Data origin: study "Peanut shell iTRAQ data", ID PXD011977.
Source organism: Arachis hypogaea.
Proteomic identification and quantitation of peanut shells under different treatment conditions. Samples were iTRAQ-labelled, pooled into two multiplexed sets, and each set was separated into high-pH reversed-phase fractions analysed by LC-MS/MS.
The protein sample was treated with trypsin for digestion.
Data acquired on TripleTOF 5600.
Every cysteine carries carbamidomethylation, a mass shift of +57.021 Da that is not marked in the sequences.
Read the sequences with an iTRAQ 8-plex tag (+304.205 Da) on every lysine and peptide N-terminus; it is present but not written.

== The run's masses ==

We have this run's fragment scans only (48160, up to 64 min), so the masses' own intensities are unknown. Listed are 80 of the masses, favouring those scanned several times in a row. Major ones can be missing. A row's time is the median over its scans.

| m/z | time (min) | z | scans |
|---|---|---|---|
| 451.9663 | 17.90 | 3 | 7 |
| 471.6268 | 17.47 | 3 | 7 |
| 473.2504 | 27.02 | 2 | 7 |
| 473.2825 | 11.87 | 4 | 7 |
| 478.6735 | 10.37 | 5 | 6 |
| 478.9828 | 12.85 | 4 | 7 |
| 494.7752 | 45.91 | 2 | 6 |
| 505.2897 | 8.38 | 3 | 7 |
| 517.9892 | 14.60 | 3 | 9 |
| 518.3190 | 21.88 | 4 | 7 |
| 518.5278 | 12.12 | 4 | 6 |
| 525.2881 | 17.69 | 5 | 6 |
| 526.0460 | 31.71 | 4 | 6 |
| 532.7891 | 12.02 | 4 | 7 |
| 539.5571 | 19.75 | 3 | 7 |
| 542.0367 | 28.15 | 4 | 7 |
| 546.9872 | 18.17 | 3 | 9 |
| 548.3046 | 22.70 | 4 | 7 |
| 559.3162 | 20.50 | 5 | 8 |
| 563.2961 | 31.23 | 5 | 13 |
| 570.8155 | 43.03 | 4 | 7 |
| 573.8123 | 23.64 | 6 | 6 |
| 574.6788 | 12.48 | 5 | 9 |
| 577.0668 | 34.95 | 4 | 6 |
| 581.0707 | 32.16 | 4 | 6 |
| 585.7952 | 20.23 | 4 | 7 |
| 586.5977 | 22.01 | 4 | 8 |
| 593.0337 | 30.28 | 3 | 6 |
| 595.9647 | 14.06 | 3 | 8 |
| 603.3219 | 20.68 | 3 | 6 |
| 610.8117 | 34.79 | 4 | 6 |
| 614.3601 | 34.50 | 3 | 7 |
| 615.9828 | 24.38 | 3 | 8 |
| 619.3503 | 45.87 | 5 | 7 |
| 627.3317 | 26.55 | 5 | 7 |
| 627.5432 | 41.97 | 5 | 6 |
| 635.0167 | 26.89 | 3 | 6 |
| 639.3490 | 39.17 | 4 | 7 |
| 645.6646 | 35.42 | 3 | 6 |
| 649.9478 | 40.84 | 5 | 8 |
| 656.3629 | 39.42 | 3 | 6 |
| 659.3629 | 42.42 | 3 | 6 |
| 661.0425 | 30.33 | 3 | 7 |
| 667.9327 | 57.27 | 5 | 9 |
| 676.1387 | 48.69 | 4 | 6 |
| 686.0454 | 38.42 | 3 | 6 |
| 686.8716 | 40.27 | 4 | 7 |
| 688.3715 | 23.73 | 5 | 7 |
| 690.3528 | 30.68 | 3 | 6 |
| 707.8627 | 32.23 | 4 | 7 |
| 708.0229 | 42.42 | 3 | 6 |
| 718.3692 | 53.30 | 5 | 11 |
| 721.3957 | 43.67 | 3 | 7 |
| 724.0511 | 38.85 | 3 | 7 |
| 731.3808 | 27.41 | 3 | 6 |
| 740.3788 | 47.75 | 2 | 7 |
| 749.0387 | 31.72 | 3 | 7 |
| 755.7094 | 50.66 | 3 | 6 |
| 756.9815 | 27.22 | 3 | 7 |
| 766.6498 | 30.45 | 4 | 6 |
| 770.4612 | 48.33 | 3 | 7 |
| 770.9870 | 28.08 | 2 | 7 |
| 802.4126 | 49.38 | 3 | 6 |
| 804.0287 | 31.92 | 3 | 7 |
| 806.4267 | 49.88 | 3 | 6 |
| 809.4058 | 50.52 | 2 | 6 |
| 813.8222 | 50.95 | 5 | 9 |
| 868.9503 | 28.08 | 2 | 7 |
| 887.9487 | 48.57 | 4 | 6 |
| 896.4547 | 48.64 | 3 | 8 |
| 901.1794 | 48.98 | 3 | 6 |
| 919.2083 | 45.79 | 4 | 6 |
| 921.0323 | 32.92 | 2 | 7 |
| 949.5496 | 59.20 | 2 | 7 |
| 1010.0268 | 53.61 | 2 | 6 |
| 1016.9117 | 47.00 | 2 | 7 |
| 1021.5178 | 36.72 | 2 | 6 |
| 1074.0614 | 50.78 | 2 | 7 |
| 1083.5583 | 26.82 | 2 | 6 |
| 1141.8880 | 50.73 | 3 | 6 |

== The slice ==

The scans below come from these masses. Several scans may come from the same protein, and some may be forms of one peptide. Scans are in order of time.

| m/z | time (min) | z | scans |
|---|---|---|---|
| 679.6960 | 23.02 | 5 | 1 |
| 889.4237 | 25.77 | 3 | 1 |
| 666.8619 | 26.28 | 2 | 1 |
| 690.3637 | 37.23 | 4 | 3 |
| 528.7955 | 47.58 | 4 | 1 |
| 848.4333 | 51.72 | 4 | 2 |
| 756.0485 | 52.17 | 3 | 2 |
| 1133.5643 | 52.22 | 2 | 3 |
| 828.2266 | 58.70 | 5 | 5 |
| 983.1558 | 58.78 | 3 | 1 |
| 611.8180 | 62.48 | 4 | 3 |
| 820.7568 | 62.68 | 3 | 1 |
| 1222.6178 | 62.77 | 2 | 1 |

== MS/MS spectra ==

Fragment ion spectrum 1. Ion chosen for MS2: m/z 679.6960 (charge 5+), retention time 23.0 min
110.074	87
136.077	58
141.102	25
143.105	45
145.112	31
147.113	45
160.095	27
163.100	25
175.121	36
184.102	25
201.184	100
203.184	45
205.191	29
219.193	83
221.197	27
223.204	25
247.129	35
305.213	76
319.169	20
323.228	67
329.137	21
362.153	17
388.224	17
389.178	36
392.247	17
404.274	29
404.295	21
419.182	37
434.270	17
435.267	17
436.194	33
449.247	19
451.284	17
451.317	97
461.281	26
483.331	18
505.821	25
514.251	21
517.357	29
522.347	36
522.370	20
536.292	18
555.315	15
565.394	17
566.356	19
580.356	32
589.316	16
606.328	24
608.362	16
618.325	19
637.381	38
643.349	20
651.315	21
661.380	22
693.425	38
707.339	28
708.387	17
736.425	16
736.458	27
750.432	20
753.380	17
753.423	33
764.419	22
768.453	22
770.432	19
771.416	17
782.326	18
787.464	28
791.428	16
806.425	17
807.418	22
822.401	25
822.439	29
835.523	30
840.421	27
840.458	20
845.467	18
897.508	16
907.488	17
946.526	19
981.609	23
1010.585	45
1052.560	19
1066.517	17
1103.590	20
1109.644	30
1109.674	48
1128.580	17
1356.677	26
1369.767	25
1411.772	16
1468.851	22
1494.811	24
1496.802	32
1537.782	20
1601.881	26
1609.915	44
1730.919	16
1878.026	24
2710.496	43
Interpretation: no reliable match

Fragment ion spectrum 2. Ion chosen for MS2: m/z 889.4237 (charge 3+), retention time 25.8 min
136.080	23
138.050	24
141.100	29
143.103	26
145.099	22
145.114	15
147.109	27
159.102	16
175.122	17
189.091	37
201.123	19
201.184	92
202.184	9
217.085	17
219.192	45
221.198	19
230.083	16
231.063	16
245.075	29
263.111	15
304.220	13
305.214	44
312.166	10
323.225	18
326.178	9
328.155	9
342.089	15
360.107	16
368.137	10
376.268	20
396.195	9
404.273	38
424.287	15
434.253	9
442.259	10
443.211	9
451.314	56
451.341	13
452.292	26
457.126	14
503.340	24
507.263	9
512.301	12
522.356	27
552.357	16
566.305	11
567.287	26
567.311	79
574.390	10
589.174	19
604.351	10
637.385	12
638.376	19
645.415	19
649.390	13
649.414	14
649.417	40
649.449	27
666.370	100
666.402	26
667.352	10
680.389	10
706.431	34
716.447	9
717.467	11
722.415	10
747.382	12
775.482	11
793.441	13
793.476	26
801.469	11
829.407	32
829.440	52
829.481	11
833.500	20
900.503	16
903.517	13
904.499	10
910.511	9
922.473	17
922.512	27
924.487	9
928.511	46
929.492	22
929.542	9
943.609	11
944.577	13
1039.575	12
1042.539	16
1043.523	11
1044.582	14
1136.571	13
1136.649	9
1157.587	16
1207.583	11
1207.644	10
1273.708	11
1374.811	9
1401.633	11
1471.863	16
Interpretation: FDVYVNDEDDEVESGPTK
Confidence: firm
Lower-ranked matches: n/a
Source protein: Tyrosinase copper-binding domain-containing protein (Ahy_B10g101017, A0A444WYG1)
Fragment assignments:
y1 +K 451.314
y2 +T 552.357
y3 +P 649.417
y4 +G 706.431
y5 +S 793.476
y6 +E 922.512
b2 +FD 567.311
b3 +V 666.370
b4 +Y 829.440
b5 +V 928.511
b6 +N 1042.539
b7 +D 1157.587
b9 +ED 1401.633
y6-18 904.499
b5-18 910.511
a1 424.287
a3 638.376
whole tag 305.214

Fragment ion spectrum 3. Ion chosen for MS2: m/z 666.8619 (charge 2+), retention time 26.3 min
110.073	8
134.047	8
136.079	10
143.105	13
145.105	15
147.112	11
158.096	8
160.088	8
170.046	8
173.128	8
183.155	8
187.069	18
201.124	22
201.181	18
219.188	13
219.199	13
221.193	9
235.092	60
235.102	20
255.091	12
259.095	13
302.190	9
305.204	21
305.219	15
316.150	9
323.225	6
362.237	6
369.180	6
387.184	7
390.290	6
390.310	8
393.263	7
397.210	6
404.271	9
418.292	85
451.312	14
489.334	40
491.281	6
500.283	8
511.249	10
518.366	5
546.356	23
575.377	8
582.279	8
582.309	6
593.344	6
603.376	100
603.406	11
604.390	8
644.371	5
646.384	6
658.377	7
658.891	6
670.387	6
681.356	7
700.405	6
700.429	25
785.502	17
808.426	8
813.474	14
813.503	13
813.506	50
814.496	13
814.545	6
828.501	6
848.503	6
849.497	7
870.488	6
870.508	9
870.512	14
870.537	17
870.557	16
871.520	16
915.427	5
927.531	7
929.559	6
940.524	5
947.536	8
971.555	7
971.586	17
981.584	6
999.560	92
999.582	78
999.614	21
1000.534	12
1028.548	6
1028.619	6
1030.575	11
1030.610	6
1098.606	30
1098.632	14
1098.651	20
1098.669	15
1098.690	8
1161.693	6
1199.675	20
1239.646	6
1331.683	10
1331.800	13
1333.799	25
Interpretation: IAGGPLGEVTD
Confidence: firm
Lower-ranked matches: n/a
Source protein: Chlorophyll a-b binding protein, chloroplastic (Ahy_A05g021819, A0A445CYP2)
Fragment assignments:
y1 +D 134.047
y2 +T 235.092
y10 915.427
b1 +I 418.292
b2 +A 489.334
b3 +G 546.356
b4 +G 603.376
b5 +P 700.429
b6 +L 813.506
b7 +G 870.537
b8 +E 999.582
b9 +V 1098.651
b10 +T 1199.675
y3-18 316.150
b8-18 981.584
a3 518.366
a8 971.586
internal PLGE 397.210

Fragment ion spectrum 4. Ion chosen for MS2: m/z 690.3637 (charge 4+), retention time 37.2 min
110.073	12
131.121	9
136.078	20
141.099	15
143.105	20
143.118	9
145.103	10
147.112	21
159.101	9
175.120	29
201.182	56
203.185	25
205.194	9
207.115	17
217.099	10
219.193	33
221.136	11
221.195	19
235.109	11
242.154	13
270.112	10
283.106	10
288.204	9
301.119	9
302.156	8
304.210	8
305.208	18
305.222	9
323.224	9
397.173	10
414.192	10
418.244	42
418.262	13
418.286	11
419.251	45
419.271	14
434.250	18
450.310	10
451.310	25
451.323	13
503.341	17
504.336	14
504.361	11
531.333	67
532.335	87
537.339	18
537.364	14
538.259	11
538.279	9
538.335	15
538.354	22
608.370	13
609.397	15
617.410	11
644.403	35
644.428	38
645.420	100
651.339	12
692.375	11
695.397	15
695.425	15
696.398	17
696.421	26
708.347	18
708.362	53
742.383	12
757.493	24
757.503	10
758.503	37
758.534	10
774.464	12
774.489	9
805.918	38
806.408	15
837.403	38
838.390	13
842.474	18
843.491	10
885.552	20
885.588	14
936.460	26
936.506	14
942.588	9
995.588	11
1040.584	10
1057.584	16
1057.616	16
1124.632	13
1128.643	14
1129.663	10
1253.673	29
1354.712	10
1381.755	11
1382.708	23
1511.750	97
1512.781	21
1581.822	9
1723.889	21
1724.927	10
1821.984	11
Interpretation: EKEEEEEVLVVEGISFER
Confidence: firm
Lower-ranked matches: n/a
Source protein: Tyrosinase copper-binding domain-containing protein (Ahy_B10g101017, A0A444WYG1)
Fragment assignments:
y1 +R 175.120
y4 +SFE 538.259
y5 +I 651.339
y6 +G 708.362
y7 +E 837.403
y8 +V 936.460
b1 +E 434.250
b3 +KE 995.588
b4 +E 1124.632
b5 +E 1253.673
b6 +E 1382.708
b7 +E 1511.750
b8^2 +V 805.918
b9 +L 1723.889
a6 1354.712
whole tag 305.208

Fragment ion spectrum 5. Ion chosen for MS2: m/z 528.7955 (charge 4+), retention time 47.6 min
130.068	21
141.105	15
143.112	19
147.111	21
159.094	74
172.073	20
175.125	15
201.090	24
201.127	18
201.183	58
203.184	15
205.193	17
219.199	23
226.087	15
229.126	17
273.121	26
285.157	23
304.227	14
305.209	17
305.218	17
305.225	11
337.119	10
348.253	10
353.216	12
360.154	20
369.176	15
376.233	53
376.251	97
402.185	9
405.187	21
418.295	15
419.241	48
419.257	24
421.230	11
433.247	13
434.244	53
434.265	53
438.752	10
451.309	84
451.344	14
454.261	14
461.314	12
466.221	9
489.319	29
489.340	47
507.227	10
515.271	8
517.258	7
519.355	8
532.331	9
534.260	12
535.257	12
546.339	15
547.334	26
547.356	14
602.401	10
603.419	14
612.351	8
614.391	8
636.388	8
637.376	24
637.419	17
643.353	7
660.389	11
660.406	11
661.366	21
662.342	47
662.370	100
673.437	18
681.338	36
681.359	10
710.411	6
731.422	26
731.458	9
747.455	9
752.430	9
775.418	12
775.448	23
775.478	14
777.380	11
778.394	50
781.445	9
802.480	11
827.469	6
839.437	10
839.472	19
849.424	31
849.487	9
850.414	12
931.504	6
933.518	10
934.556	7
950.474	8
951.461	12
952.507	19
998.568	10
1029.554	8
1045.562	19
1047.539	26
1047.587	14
Interpretation: ELDLTGNLLSDWK
Confidence: firm
Lower-ranked matches: n/a
Source protein: CAP-Gly domain-containing protein (Ahy_A04g020902, A0A445DIV9)
Fragment assignments:
y1 +K 451.309
y3 +DW 752.430
y4 +S 839.472
b2 +EL 547.334
b3 +D 662.370
b4 +L 775.448
b6 +TG 933.518
b7-18 1029.554
a4 747.455
imm W 159.094
Likely also present: AIIAEENLTAPFDFPR [z=4] - y3 419.241, y5 681.338, y7 849.424, y8 950.474

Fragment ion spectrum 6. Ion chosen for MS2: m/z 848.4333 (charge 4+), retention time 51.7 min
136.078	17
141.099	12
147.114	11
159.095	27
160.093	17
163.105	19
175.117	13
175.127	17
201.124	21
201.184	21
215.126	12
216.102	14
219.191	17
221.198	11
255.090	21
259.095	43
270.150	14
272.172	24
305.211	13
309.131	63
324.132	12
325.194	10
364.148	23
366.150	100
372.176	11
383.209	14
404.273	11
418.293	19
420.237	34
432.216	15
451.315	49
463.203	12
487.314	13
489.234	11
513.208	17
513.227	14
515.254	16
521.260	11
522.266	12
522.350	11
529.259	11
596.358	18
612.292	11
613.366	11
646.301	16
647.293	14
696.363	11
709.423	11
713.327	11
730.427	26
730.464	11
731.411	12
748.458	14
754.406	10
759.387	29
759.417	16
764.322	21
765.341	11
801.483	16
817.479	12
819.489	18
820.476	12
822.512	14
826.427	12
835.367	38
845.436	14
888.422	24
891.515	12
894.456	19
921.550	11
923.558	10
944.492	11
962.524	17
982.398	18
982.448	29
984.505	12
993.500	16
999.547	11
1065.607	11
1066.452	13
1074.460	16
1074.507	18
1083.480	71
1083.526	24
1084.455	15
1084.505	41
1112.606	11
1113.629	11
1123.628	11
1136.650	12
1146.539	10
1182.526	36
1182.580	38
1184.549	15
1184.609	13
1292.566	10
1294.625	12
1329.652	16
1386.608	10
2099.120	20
Interpretation: N[Deamidated]TITGVAYKDDPTIFAWELMNEPR
Confidence: good
Lower-ranked matches: n/a
Source protein: mannan endo-1,4-beta-mannosidase (Ahy_A06g027237, A0A445CN38)
Fragment assignments:
y1 +R 175.117
y2 +P 272.172
y4 +NE 515.254
y5 +M 646.301
y6 +L 759.387
y7 +E 888.422
y8 +W 1074.507
b1 +N[Deamidated] 420.237
b6 891.515
b14 2099.120
b15^2 +F 1123.628
y3-18 383.209
imm Y 136.078
imm W 159.095
whole tag 305.211

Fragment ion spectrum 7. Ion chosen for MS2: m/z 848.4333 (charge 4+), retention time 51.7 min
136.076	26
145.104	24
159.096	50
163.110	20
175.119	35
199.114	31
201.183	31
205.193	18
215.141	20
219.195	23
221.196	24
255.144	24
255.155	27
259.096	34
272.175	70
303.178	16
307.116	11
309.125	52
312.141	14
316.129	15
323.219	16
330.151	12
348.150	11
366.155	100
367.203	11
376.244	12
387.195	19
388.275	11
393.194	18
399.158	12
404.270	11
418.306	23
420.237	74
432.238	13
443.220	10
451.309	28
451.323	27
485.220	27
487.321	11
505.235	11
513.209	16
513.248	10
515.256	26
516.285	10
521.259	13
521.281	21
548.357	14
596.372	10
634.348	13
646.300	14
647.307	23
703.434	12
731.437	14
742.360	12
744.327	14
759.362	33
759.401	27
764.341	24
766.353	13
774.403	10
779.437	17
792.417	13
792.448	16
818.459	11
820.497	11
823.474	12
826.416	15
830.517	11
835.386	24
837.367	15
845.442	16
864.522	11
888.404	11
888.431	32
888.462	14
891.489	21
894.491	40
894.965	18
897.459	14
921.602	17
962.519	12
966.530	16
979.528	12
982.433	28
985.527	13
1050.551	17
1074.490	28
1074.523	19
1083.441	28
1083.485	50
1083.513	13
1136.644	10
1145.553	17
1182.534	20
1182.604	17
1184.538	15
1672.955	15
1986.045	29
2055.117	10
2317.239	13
Same precursor as scan 6 and at about the same time. The peaks in common include scan 6's b1, y1, y2, y4, y5, y7 and y8.
Interpretation: N[Deamidated]TITGVAYKDDPTIFAWELMNEPR
Confidence: firm
Lower-ranked matches: n/a
Source protein: mannan endo-1,4-beta-mannosidase (Ahy_A06g027237, A0A445CN38)
Fragment assignments:
y1 +R 175.119
y2 +P 272.175
y4 +NE 515.256
y5 +M 646.300
y7 +EL 888.431
y8 +W 1074.490
y9 +A 1145.553
b1 +N[Deamidated] 420.237
b2 +T 521.281
b5 +ITG 792.448
b10 1672.955
b11^2 +D 894.491
b13 +PT 1986.045
b16 +IFA 2317.239
y2-17 255.144
y6-17 742.360
imm Y 136.076

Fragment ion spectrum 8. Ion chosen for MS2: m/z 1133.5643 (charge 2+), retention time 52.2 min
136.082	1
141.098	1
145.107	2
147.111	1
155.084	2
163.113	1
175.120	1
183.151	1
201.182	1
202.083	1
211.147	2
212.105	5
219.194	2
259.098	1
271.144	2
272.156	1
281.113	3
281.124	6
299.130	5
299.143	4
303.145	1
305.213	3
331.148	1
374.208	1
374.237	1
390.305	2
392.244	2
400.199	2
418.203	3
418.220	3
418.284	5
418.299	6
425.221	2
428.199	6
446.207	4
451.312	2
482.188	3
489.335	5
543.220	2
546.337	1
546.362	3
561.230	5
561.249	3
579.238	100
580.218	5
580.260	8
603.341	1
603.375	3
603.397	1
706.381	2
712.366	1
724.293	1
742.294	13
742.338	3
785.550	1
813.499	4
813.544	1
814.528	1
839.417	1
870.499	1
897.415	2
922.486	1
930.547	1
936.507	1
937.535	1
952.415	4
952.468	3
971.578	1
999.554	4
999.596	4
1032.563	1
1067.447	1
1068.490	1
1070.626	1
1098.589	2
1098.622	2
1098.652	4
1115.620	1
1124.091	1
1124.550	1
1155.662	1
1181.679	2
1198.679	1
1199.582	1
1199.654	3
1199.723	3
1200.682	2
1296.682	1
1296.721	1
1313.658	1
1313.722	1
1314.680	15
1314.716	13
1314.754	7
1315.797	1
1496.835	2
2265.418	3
Relative to scan 3, this peptide measures about 933.40 Da heavier. Recurring here: scan 3's b1, b2, b3, b4, b6, b8 and b9. Moved by the same mass: that scan's y1 to 1067.447 (y10 here).
Interpretation: IAGGPLGEVTDPLYPGGSFD
Confidence: firm
Lower-ranked matches: n/a
Source protein: Chlorophyll a-b binding protein, chloroplastic (Ahy_A05g021819, A0A445CYP2)
Fragment assignments:
y2 +FD 281.113
y5 +GGS 482.188
y6 +P 579.238
y7 +Y 742.294
y10 +DPL 1067.447
b1 +I 418.299
b2 +A 489.335
b3 +G 546.362
b4 +G 603.375
b6 +PL 813.499
b8 +GE 999.596
b9 +V 1098.652
b11 +TD 1314.716
y6-18 561.230
y7-18 724.293
b10-18 1181.679
b11-18 1296.721
a1 390.305
a8 971.578
internal GGS 202.083
internal PLY 374.208
whole tag 305.213

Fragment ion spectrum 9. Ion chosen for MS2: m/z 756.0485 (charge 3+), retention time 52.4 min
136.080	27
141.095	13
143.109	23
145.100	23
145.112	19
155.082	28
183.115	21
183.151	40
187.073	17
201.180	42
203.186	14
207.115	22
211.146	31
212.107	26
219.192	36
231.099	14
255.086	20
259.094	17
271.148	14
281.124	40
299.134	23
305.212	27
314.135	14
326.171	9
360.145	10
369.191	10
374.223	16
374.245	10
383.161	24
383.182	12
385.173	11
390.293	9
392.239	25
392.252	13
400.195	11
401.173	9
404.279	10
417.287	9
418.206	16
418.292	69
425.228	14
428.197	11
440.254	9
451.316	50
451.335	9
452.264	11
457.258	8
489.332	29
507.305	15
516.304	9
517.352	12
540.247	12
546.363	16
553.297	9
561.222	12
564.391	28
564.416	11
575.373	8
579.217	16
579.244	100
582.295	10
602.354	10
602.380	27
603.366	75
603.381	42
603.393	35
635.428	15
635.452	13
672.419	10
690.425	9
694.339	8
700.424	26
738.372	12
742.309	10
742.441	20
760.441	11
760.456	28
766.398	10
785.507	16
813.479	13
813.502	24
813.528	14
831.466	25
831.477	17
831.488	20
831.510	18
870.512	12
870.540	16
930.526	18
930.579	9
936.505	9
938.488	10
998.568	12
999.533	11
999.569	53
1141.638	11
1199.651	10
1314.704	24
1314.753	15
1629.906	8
The same neutral mass as scan 8, at another charge and at about the same time. Shared peaks include scan 8's b1, b2, b3, b4, b6, b11, y6 and y7.
Interpretation: IAGGPLGEVTDPLYPGGSFD
Confidence: firm
Lower-ranked matches: n/a
Source protein: Chlorophyll a-b binding protein, chloroplastic (Ahy_A05g021819, A0A445CYP2)
Fragment assignments:
y6 579.244
y7 +Y 742.309
b1 +I 418.292
b2 +A 489.332
b3 +G 546.363
b4 +G 603.381
b5 +P 700.424
b6 +L 813.502
b7 +G 870.540
b8 +E 999.569
b11 +VTD 1314.704
y6-18 561.222
internal PGGS 299.134
internal TDP 314.135
internal DPL 326.171
whole tag 305.212

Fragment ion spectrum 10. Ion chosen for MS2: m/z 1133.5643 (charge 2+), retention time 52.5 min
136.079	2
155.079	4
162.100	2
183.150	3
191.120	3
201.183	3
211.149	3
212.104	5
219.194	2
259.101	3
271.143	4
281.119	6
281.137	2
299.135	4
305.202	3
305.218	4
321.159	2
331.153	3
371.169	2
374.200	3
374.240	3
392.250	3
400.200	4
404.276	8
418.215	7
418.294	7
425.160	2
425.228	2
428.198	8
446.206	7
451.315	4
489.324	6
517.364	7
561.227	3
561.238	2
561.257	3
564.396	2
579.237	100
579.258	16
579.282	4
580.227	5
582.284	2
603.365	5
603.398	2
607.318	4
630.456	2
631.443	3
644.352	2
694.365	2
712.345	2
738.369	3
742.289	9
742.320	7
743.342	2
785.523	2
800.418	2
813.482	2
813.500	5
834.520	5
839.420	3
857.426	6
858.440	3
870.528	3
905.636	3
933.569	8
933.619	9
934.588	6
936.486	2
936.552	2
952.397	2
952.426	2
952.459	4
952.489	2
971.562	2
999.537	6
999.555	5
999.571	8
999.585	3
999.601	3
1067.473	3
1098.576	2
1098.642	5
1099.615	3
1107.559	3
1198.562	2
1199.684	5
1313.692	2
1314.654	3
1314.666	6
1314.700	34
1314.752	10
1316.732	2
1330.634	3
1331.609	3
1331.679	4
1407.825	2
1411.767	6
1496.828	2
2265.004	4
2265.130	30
Same precursor as scan 8 and at about the same time. The peaks in common include scan 8's b2, b4, b6, b9, b11, y2, y6 and y7.
Interpretation: IAGGPLGEVTDPLYPGGSFD
Confidence: firm
Lower-ranked matches: n/a
Source protein: Chlorophyll a-b binding protein, chloroplastic (Ahy_A05g021819, A0A445CYP2)
Fragment assignments:
y2 +FD 281.119
y4 +GS 425.160
y6 +PG 579.237
y7 +Y 742.289
y9 +PL 952.426
y10 +D 1067.473
b1 +I 418.294
b2 +A 489.324
b4 +GG 603.365
b6 +PL 813.500
b7 +G 870.528
b8 +E 999.571
b9 +V 1098.642
b10 +T 1199.684
b11 +D 1314.700
b12 +P 1411.767
y6-18 561.227
internal GGP 212.104
internal PGGS 299.135

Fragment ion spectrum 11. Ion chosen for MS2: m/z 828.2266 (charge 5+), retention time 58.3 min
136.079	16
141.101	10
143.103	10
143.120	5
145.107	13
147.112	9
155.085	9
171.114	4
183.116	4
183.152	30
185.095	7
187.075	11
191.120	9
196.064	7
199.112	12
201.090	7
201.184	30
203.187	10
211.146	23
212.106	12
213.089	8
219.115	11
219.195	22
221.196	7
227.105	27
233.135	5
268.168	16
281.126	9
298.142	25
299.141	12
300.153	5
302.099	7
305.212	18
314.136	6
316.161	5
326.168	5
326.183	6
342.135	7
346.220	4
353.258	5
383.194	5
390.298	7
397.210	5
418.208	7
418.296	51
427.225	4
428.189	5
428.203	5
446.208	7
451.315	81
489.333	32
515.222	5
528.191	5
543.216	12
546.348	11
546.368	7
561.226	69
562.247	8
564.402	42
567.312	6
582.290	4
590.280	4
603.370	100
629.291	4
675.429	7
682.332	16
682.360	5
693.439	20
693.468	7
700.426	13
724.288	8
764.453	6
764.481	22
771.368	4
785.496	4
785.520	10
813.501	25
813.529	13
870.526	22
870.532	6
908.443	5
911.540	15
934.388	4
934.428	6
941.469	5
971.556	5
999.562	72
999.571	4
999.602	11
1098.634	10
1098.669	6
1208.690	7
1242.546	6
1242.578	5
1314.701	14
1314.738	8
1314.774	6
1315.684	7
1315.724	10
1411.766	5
Relative to scan 9, the neutral mass is about 1870.97 Da heavier. The peaks in common include scan 9's b1, b2, b4, b5, b6, b7 and b8.
Interpretation: IAGGPLGEVTDPLYPGGSFDPLGLADDPEAFAELK
Confidence: firm
Lower-ranked matches: n/a
Source protein: Chlorophyll a-b binding protein, chloroplastic (Ahy_A05g021819, A0A445CYP2)
Fragment assignments:
y1 +K 451.315
y2 +L 564.402
y3 +E 693.439
y4 +A 764.481
y5 +F 911.540
y8 +PEA 1208.690
b1 +I 418.296
b2 +A 489.333
b3 +G 546.348
b4 +G 603.370
b5 +P 700.426
b6 +L 813.501
b7 +G 870.532
b8 +E 999.571
b9 +V 1098.634
b11 +TD 1314.738
b12 +P 1411.766
y3-18 675.429
a1 390.298
a6 785.520
internal LGE 300.153
internal ADD 302.099
internal DPL 326.168
internal PGGSFD 561.226
internal PLGLAD 567.312
whole tag 305.212

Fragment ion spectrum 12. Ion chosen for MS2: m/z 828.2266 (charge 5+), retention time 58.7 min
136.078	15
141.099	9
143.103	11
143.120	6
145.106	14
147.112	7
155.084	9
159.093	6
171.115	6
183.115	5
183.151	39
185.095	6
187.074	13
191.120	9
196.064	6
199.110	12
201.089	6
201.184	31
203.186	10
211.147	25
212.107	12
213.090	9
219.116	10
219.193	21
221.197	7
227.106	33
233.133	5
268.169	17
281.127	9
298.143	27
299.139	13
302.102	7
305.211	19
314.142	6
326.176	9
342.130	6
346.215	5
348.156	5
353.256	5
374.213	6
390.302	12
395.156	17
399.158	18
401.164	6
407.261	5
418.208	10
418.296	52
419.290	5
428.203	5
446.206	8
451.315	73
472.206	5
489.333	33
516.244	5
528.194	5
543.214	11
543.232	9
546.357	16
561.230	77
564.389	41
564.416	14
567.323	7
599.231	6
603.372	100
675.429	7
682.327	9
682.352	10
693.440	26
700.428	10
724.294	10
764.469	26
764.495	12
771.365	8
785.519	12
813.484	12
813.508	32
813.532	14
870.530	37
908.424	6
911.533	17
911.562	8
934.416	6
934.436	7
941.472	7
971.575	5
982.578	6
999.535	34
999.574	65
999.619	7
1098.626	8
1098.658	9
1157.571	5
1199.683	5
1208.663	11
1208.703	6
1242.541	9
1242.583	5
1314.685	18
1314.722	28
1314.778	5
Same precursor as scan 11 and at about the same time. Recurring here: scan 11's b7, b8, b9, b11, y1, y3, y4 and y8.
Interpretation: IAGGPLGEVTDPLYPGGSFDPLGLADDPEAFAELK
Confidence: firm
Lower-ranked matches: n/a
Source protein: Chlorophyll a-b binding protein, chloroplastic (Ahy_A05g021819, A0A445CYP2)
Fragment assignments:
y1 +K 451.315
y3 +EL 693.440
y4 +A 764.469
y5 +F 911.562
y6 +A 982.578
y8 +PE 1208.703
b1 +I 418.296
b2 +A 489.333
b3 +G 546.357
b4 +G 603.372
b5 +P 700.428
b6 +L 813.508
b7 +G 870.530
b8 +E 999.574
b9 +V 1098.658
b10 +T 1199.683
b11 +D 1314.722
y3-18 675.429
a1 390.302
a6 785.519
a8 971.575
internal DPE 342.130
internal EAF 348.156
internal PEAFA 516.244
internal PGGSFD 561.230
imm Y 136.078
whole tag 305.211

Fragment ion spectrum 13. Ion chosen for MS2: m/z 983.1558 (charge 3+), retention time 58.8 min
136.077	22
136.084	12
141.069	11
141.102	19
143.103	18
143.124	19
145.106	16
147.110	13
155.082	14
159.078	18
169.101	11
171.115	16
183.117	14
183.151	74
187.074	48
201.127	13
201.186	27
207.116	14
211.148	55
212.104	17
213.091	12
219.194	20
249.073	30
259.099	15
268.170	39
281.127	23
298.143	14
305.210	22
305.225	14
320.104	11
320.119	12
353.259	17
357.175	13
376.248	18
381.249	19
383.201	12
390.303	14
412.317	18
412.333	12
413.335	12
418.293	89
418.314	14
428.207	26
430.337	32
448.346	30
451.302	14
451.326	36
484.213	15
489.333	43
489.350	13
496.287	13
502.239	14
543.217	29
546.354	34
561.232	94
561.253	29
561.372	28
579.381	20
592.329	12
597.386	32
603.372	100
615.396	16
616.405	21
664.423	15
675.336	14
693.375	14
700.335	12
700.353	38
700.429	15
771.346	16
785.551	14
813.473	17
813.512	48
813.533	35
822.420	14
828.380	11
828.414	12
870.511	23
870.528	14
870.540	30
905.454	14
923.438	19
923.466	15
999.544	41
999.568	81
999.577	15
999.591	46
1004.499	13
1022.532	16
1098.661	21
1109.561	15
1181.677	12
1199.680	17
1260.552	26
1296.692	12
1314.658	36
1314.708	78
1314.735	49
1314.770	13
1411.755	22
Compared with scan 9, the neutral mass is about 681.32 Da heavier. Shared peaks include that scan's b2, b3, b4, b5, b6, b7, b8 and b11. Shifted by that mass: scan 9's y6 to 1260.552 (y13 here).
Interpretation: IAGGPLGEVTDPLYPGGSFDPLGLADD
Confidence: firm
Lower-ranked matches: n/a
Source protein: Chlorophyll a-b binding protein, chloroplastic (Ahy_A05g021819, A0A445CYP2)
Fragment assignments:
y2 +DD 249.073
y3 +A 320.104
y7 700.353
y13 1260.552
b1 +I 418.293
b2 +A 489.333
b3 +G 546.354
b4 +G 603.372
b5 +P 700.429
b6 +L 813.512
b7 +G 870.540
b8 +E 999.577
b9 +V 1098.661
b10 +T 1199.680
b11 +D 1314.708
b12 +P 1411.755
b10-18 1181.677
b11-18 1296.692
a1 390.303
internal GGP 212.104
internal GLAD 357.175
internal PLGL 381.249
internal PGGSFD 561.232
imm Y 136.077
whole tag 305.210

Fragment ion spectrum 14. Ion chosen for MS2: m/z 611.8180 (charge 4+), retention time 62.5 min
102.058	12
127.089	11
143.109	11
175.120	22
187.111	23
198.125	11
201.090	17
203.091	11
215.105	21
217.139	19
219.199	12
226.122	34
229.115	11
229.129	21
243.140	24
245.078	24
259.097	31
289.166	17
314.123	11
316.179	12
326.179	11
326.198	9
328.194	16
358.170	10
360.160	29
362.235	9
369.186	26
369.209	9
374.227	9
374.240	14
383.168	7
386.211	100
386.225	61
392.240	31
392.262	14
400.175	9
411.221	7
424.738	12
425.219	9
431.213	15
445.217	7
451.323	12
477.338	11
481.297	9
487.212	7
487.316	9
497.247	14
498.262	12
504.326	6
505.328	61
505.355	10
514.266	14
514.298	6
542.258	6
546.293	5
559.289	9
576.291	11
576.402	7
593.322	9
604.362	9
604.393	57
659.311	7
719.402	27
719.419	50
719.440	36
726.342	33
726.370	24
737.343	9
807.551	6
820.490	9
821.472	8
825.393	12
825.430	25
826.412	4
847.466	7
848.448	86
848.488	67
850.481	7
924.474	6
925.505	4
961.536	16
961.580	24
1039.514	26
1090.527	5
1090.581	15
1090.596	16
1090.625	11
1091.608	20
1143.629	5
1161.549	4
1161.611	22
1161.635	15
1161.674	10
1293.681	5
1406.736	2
Interpretation: SIVDELEAMLDVVDPQPGGR
Confidence: firm
Lower-ranked matches: n/a
Source protein: BAG domain-containing protein (Ahy_B03g067376, A0A445A6Q1)
Fragment assignments:
y1 +R 175.120
y3 +GG 289.166
y4 +P 386.211
y5 +Q 514.266
y7 +DP 726.342
y8 +V 825.430
y9 +V 924.474
y10 +D 1039.514
b1 +S 392.240
b2 +I 505.328
b3 +V 604.393
b4 +D 719.419
b5 +E 848.448
b6 +L 961.536
b7 +E 1090.596
b8 +A 1161.635
y4-17 369.186
y5-17 497.247
b2-18 487.316
b8-18 1143.629
a2 477.338
a3 576.402
internal VVDP 411.221
b7+i 1091.608

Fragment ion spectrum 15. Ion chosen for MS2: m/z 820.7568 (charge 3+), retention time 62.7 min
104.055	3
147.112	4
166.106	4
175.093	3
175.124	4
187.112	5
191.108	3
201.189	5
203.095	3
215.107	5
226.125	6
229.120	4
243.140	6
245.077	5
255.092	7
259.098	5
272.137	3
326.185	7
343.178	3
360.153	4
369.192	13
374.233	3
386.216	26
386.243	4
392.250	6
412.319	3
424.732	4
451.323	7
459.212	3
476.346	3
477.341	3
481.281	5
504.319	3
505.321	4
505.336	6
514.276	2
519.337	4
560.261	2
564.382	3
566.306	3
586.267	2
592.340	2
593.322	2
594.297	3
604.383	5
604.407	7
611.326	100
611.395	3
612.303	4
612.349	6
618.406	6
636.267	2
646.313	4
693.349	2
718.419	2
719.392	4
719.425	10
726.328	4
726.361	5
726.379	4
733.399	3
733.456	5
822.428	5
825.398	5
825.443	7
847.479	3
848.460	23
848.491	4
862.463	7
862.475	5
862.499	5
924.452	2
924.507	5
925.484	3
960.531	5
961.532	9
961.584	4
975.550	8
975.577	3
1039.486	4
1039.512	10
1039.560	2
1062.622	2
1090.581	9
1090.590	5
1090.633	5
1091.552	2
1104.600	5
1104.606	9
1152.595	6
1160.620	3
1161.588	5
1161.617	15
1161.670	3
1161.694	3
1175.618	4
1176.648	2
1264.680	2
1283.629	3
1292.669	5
Relative to scan 14, the neutral mass is about 16.01 Da heavier. Shared peaks include that scan's b4, b5, b6, b7, b8, y4, y5 and y10.
Interpretation: SIVDELEAM[Oxidation]LDVVDPQPGGR
Confidence: firm
Lower-ranked matches: n/a
Source protein: BAG domain-containing protein (Ahy_B03g067376, A0A445A6Q1)
Fragment assignments:
y4 386.216
y5 +Q 514.276
y6 +P 611.326
y7 +D 726.361
y9 +VV 924.507
y10 +D 1039.512
y11 +L 1152.595
b1 +S 392.250
b2 +I 505.336
b3 +V 604.407
b4 +D 719.425
b5 +E 848.460
b6 +L 961.532
b7 +E 1090.590
b8 +A 1161.617
y3-17 272.137
y4-17 369.192
y6-17 594.297
a2 477.341
internal LD 229.120
internal DE 245.077
imm M 104.055

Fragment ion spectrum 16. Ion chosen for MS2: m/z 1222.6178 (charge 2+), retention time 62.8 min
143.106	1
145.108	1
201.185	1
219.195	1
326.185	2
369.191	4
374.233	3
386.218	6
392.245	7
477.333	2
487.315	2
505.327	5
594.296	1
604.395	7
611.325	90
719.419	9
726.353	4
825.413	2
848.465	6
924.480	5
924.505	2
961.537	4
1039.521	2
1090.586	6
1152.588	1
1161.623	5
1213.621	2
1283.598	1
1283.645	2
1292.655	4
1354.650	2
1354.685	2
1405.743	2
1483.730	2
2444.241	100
Same neutral mass as scan 14, at another charge and at about the same time. Shared peaks include scan 14's b6, b7, b8, y4, y7, y8, y9 and y10.
Interpretation: SIVDELEAMLDVVDPQPGGR
Confidence: firm
Lower-ranked matches: n/a
Source protein: BAG domain-containing protein (Ahy_B03g067376, A0A445A6Q1)
Fragment assignments:
y4 386.218
y6 +PQ 611.325
y7 +D 726.353
y8 +V 825.413
y9 +V 924.480
y10 +D 1039.521
y11 +L 1152.588
y12 +M 1283.645
y13 +A 1354.685
y14 +E 1483.730
b1 +S 392.245
b2 +I 505.327
b3 +V 604.395
b4 +D 719.419
b5 +E 848.465
b6 +L 961.537
b7 +E 1090.586
b8 +A 1161.623
b9 +M 1292.655
b10 +L 1405.743
y4-17 369.191
y6-17 594.296
b2-18 487.315
a2 477.333
prec-18^2 1213.621
prec 2444.241

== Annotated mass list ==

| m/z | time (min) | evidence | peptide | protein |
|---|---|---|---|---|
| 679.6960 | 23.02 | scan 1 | unassigned | - |
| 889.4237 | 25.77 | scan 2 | FDVYVNDEDDEVESGPTK | Tyrosinase copper-binding domain-containing protein (A0A444WYG1) |
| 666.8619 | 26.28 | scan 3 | IAGGPLGEVTD | Chlorophyll a-b binding protein, chloroplastic (A0A445CYP2) |
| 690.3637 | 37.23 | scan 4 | EKEEEEEVLVVEGISFER | Tyrosinase copper-binding domain-containing protein (A0A444WYG1) |
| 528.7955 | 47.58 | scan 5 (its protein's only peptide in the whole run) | ELDLTGNLLSDWK | CAP-Gly domain-containing protein (A0A445DIV9) (rests on one peptide) |
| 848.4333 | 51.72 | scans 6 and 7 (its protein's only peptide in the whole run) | N[Deamidated]TITGVAYKDDPTIFAWELMNEPR | mannan endo-1,4-beta-mannosidase (A0A445CN38) (rests on one peptide) |
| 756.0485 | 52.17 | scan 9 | IAGGPLGEVTDPLYPGGSFD | Chlorophyll a-b binding protein, chloroplastic (A0A445CYP2) |
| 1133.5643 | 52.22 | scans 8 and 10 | IAGGPLGEVTDPLYPGGSFD | Chlorophyll a-b binding protein, chloroplastic (A0A445CYP2) |
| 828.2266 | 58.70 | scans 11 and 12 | IAGGPLGEVTDPLYPGGSFDPLGLADDPEAFAELK | Chlorophyll a-b binding protein, chloroplastic (A0A445CYP2) |
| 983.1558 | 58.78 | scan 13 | IAGGPLGEVTDPLYPGGSFDPLGLADD | Chlorophyll a-b binding protein, chloroplastic (A0A445CYP2) |
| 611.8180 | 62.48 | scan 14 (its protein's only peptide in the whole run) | SIVDELEAMLDVVDPQPGGR | BAG domain-containing protein (A0A445A6Q1) (rests on one peptide) |
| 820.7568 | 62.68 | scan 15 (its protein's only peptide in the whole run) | SIVDELEAM[Oxidation]LDVVDPQPGGR | BAG domain-containing protein (A0A445A6Q1) (rests on one peptide) |
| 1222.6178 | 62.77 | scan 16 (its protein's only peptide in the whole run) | SIVDELEAMLDVVDPQPGGR | BAG domain-containing protein (A0A445A6Q1) (rests on one peptide) |

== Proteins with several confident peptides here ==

- Scans 2 and 4: 2 peptides of Tyrosinase copper-binding domain-containing protein (Ahy_B10g101017, A0A444WYG1). These scans cover residues 389-406 and 412-429 of its 497 residues.
- Scans 3, 8, 9, 10, 11, 12 and 13: 4 peptides of Chlorophyll a-b binding protein, chloroplastic (Ahy_A05g021819, A0A445CYP2). These scans cover residues 175-209 of its 264 residues.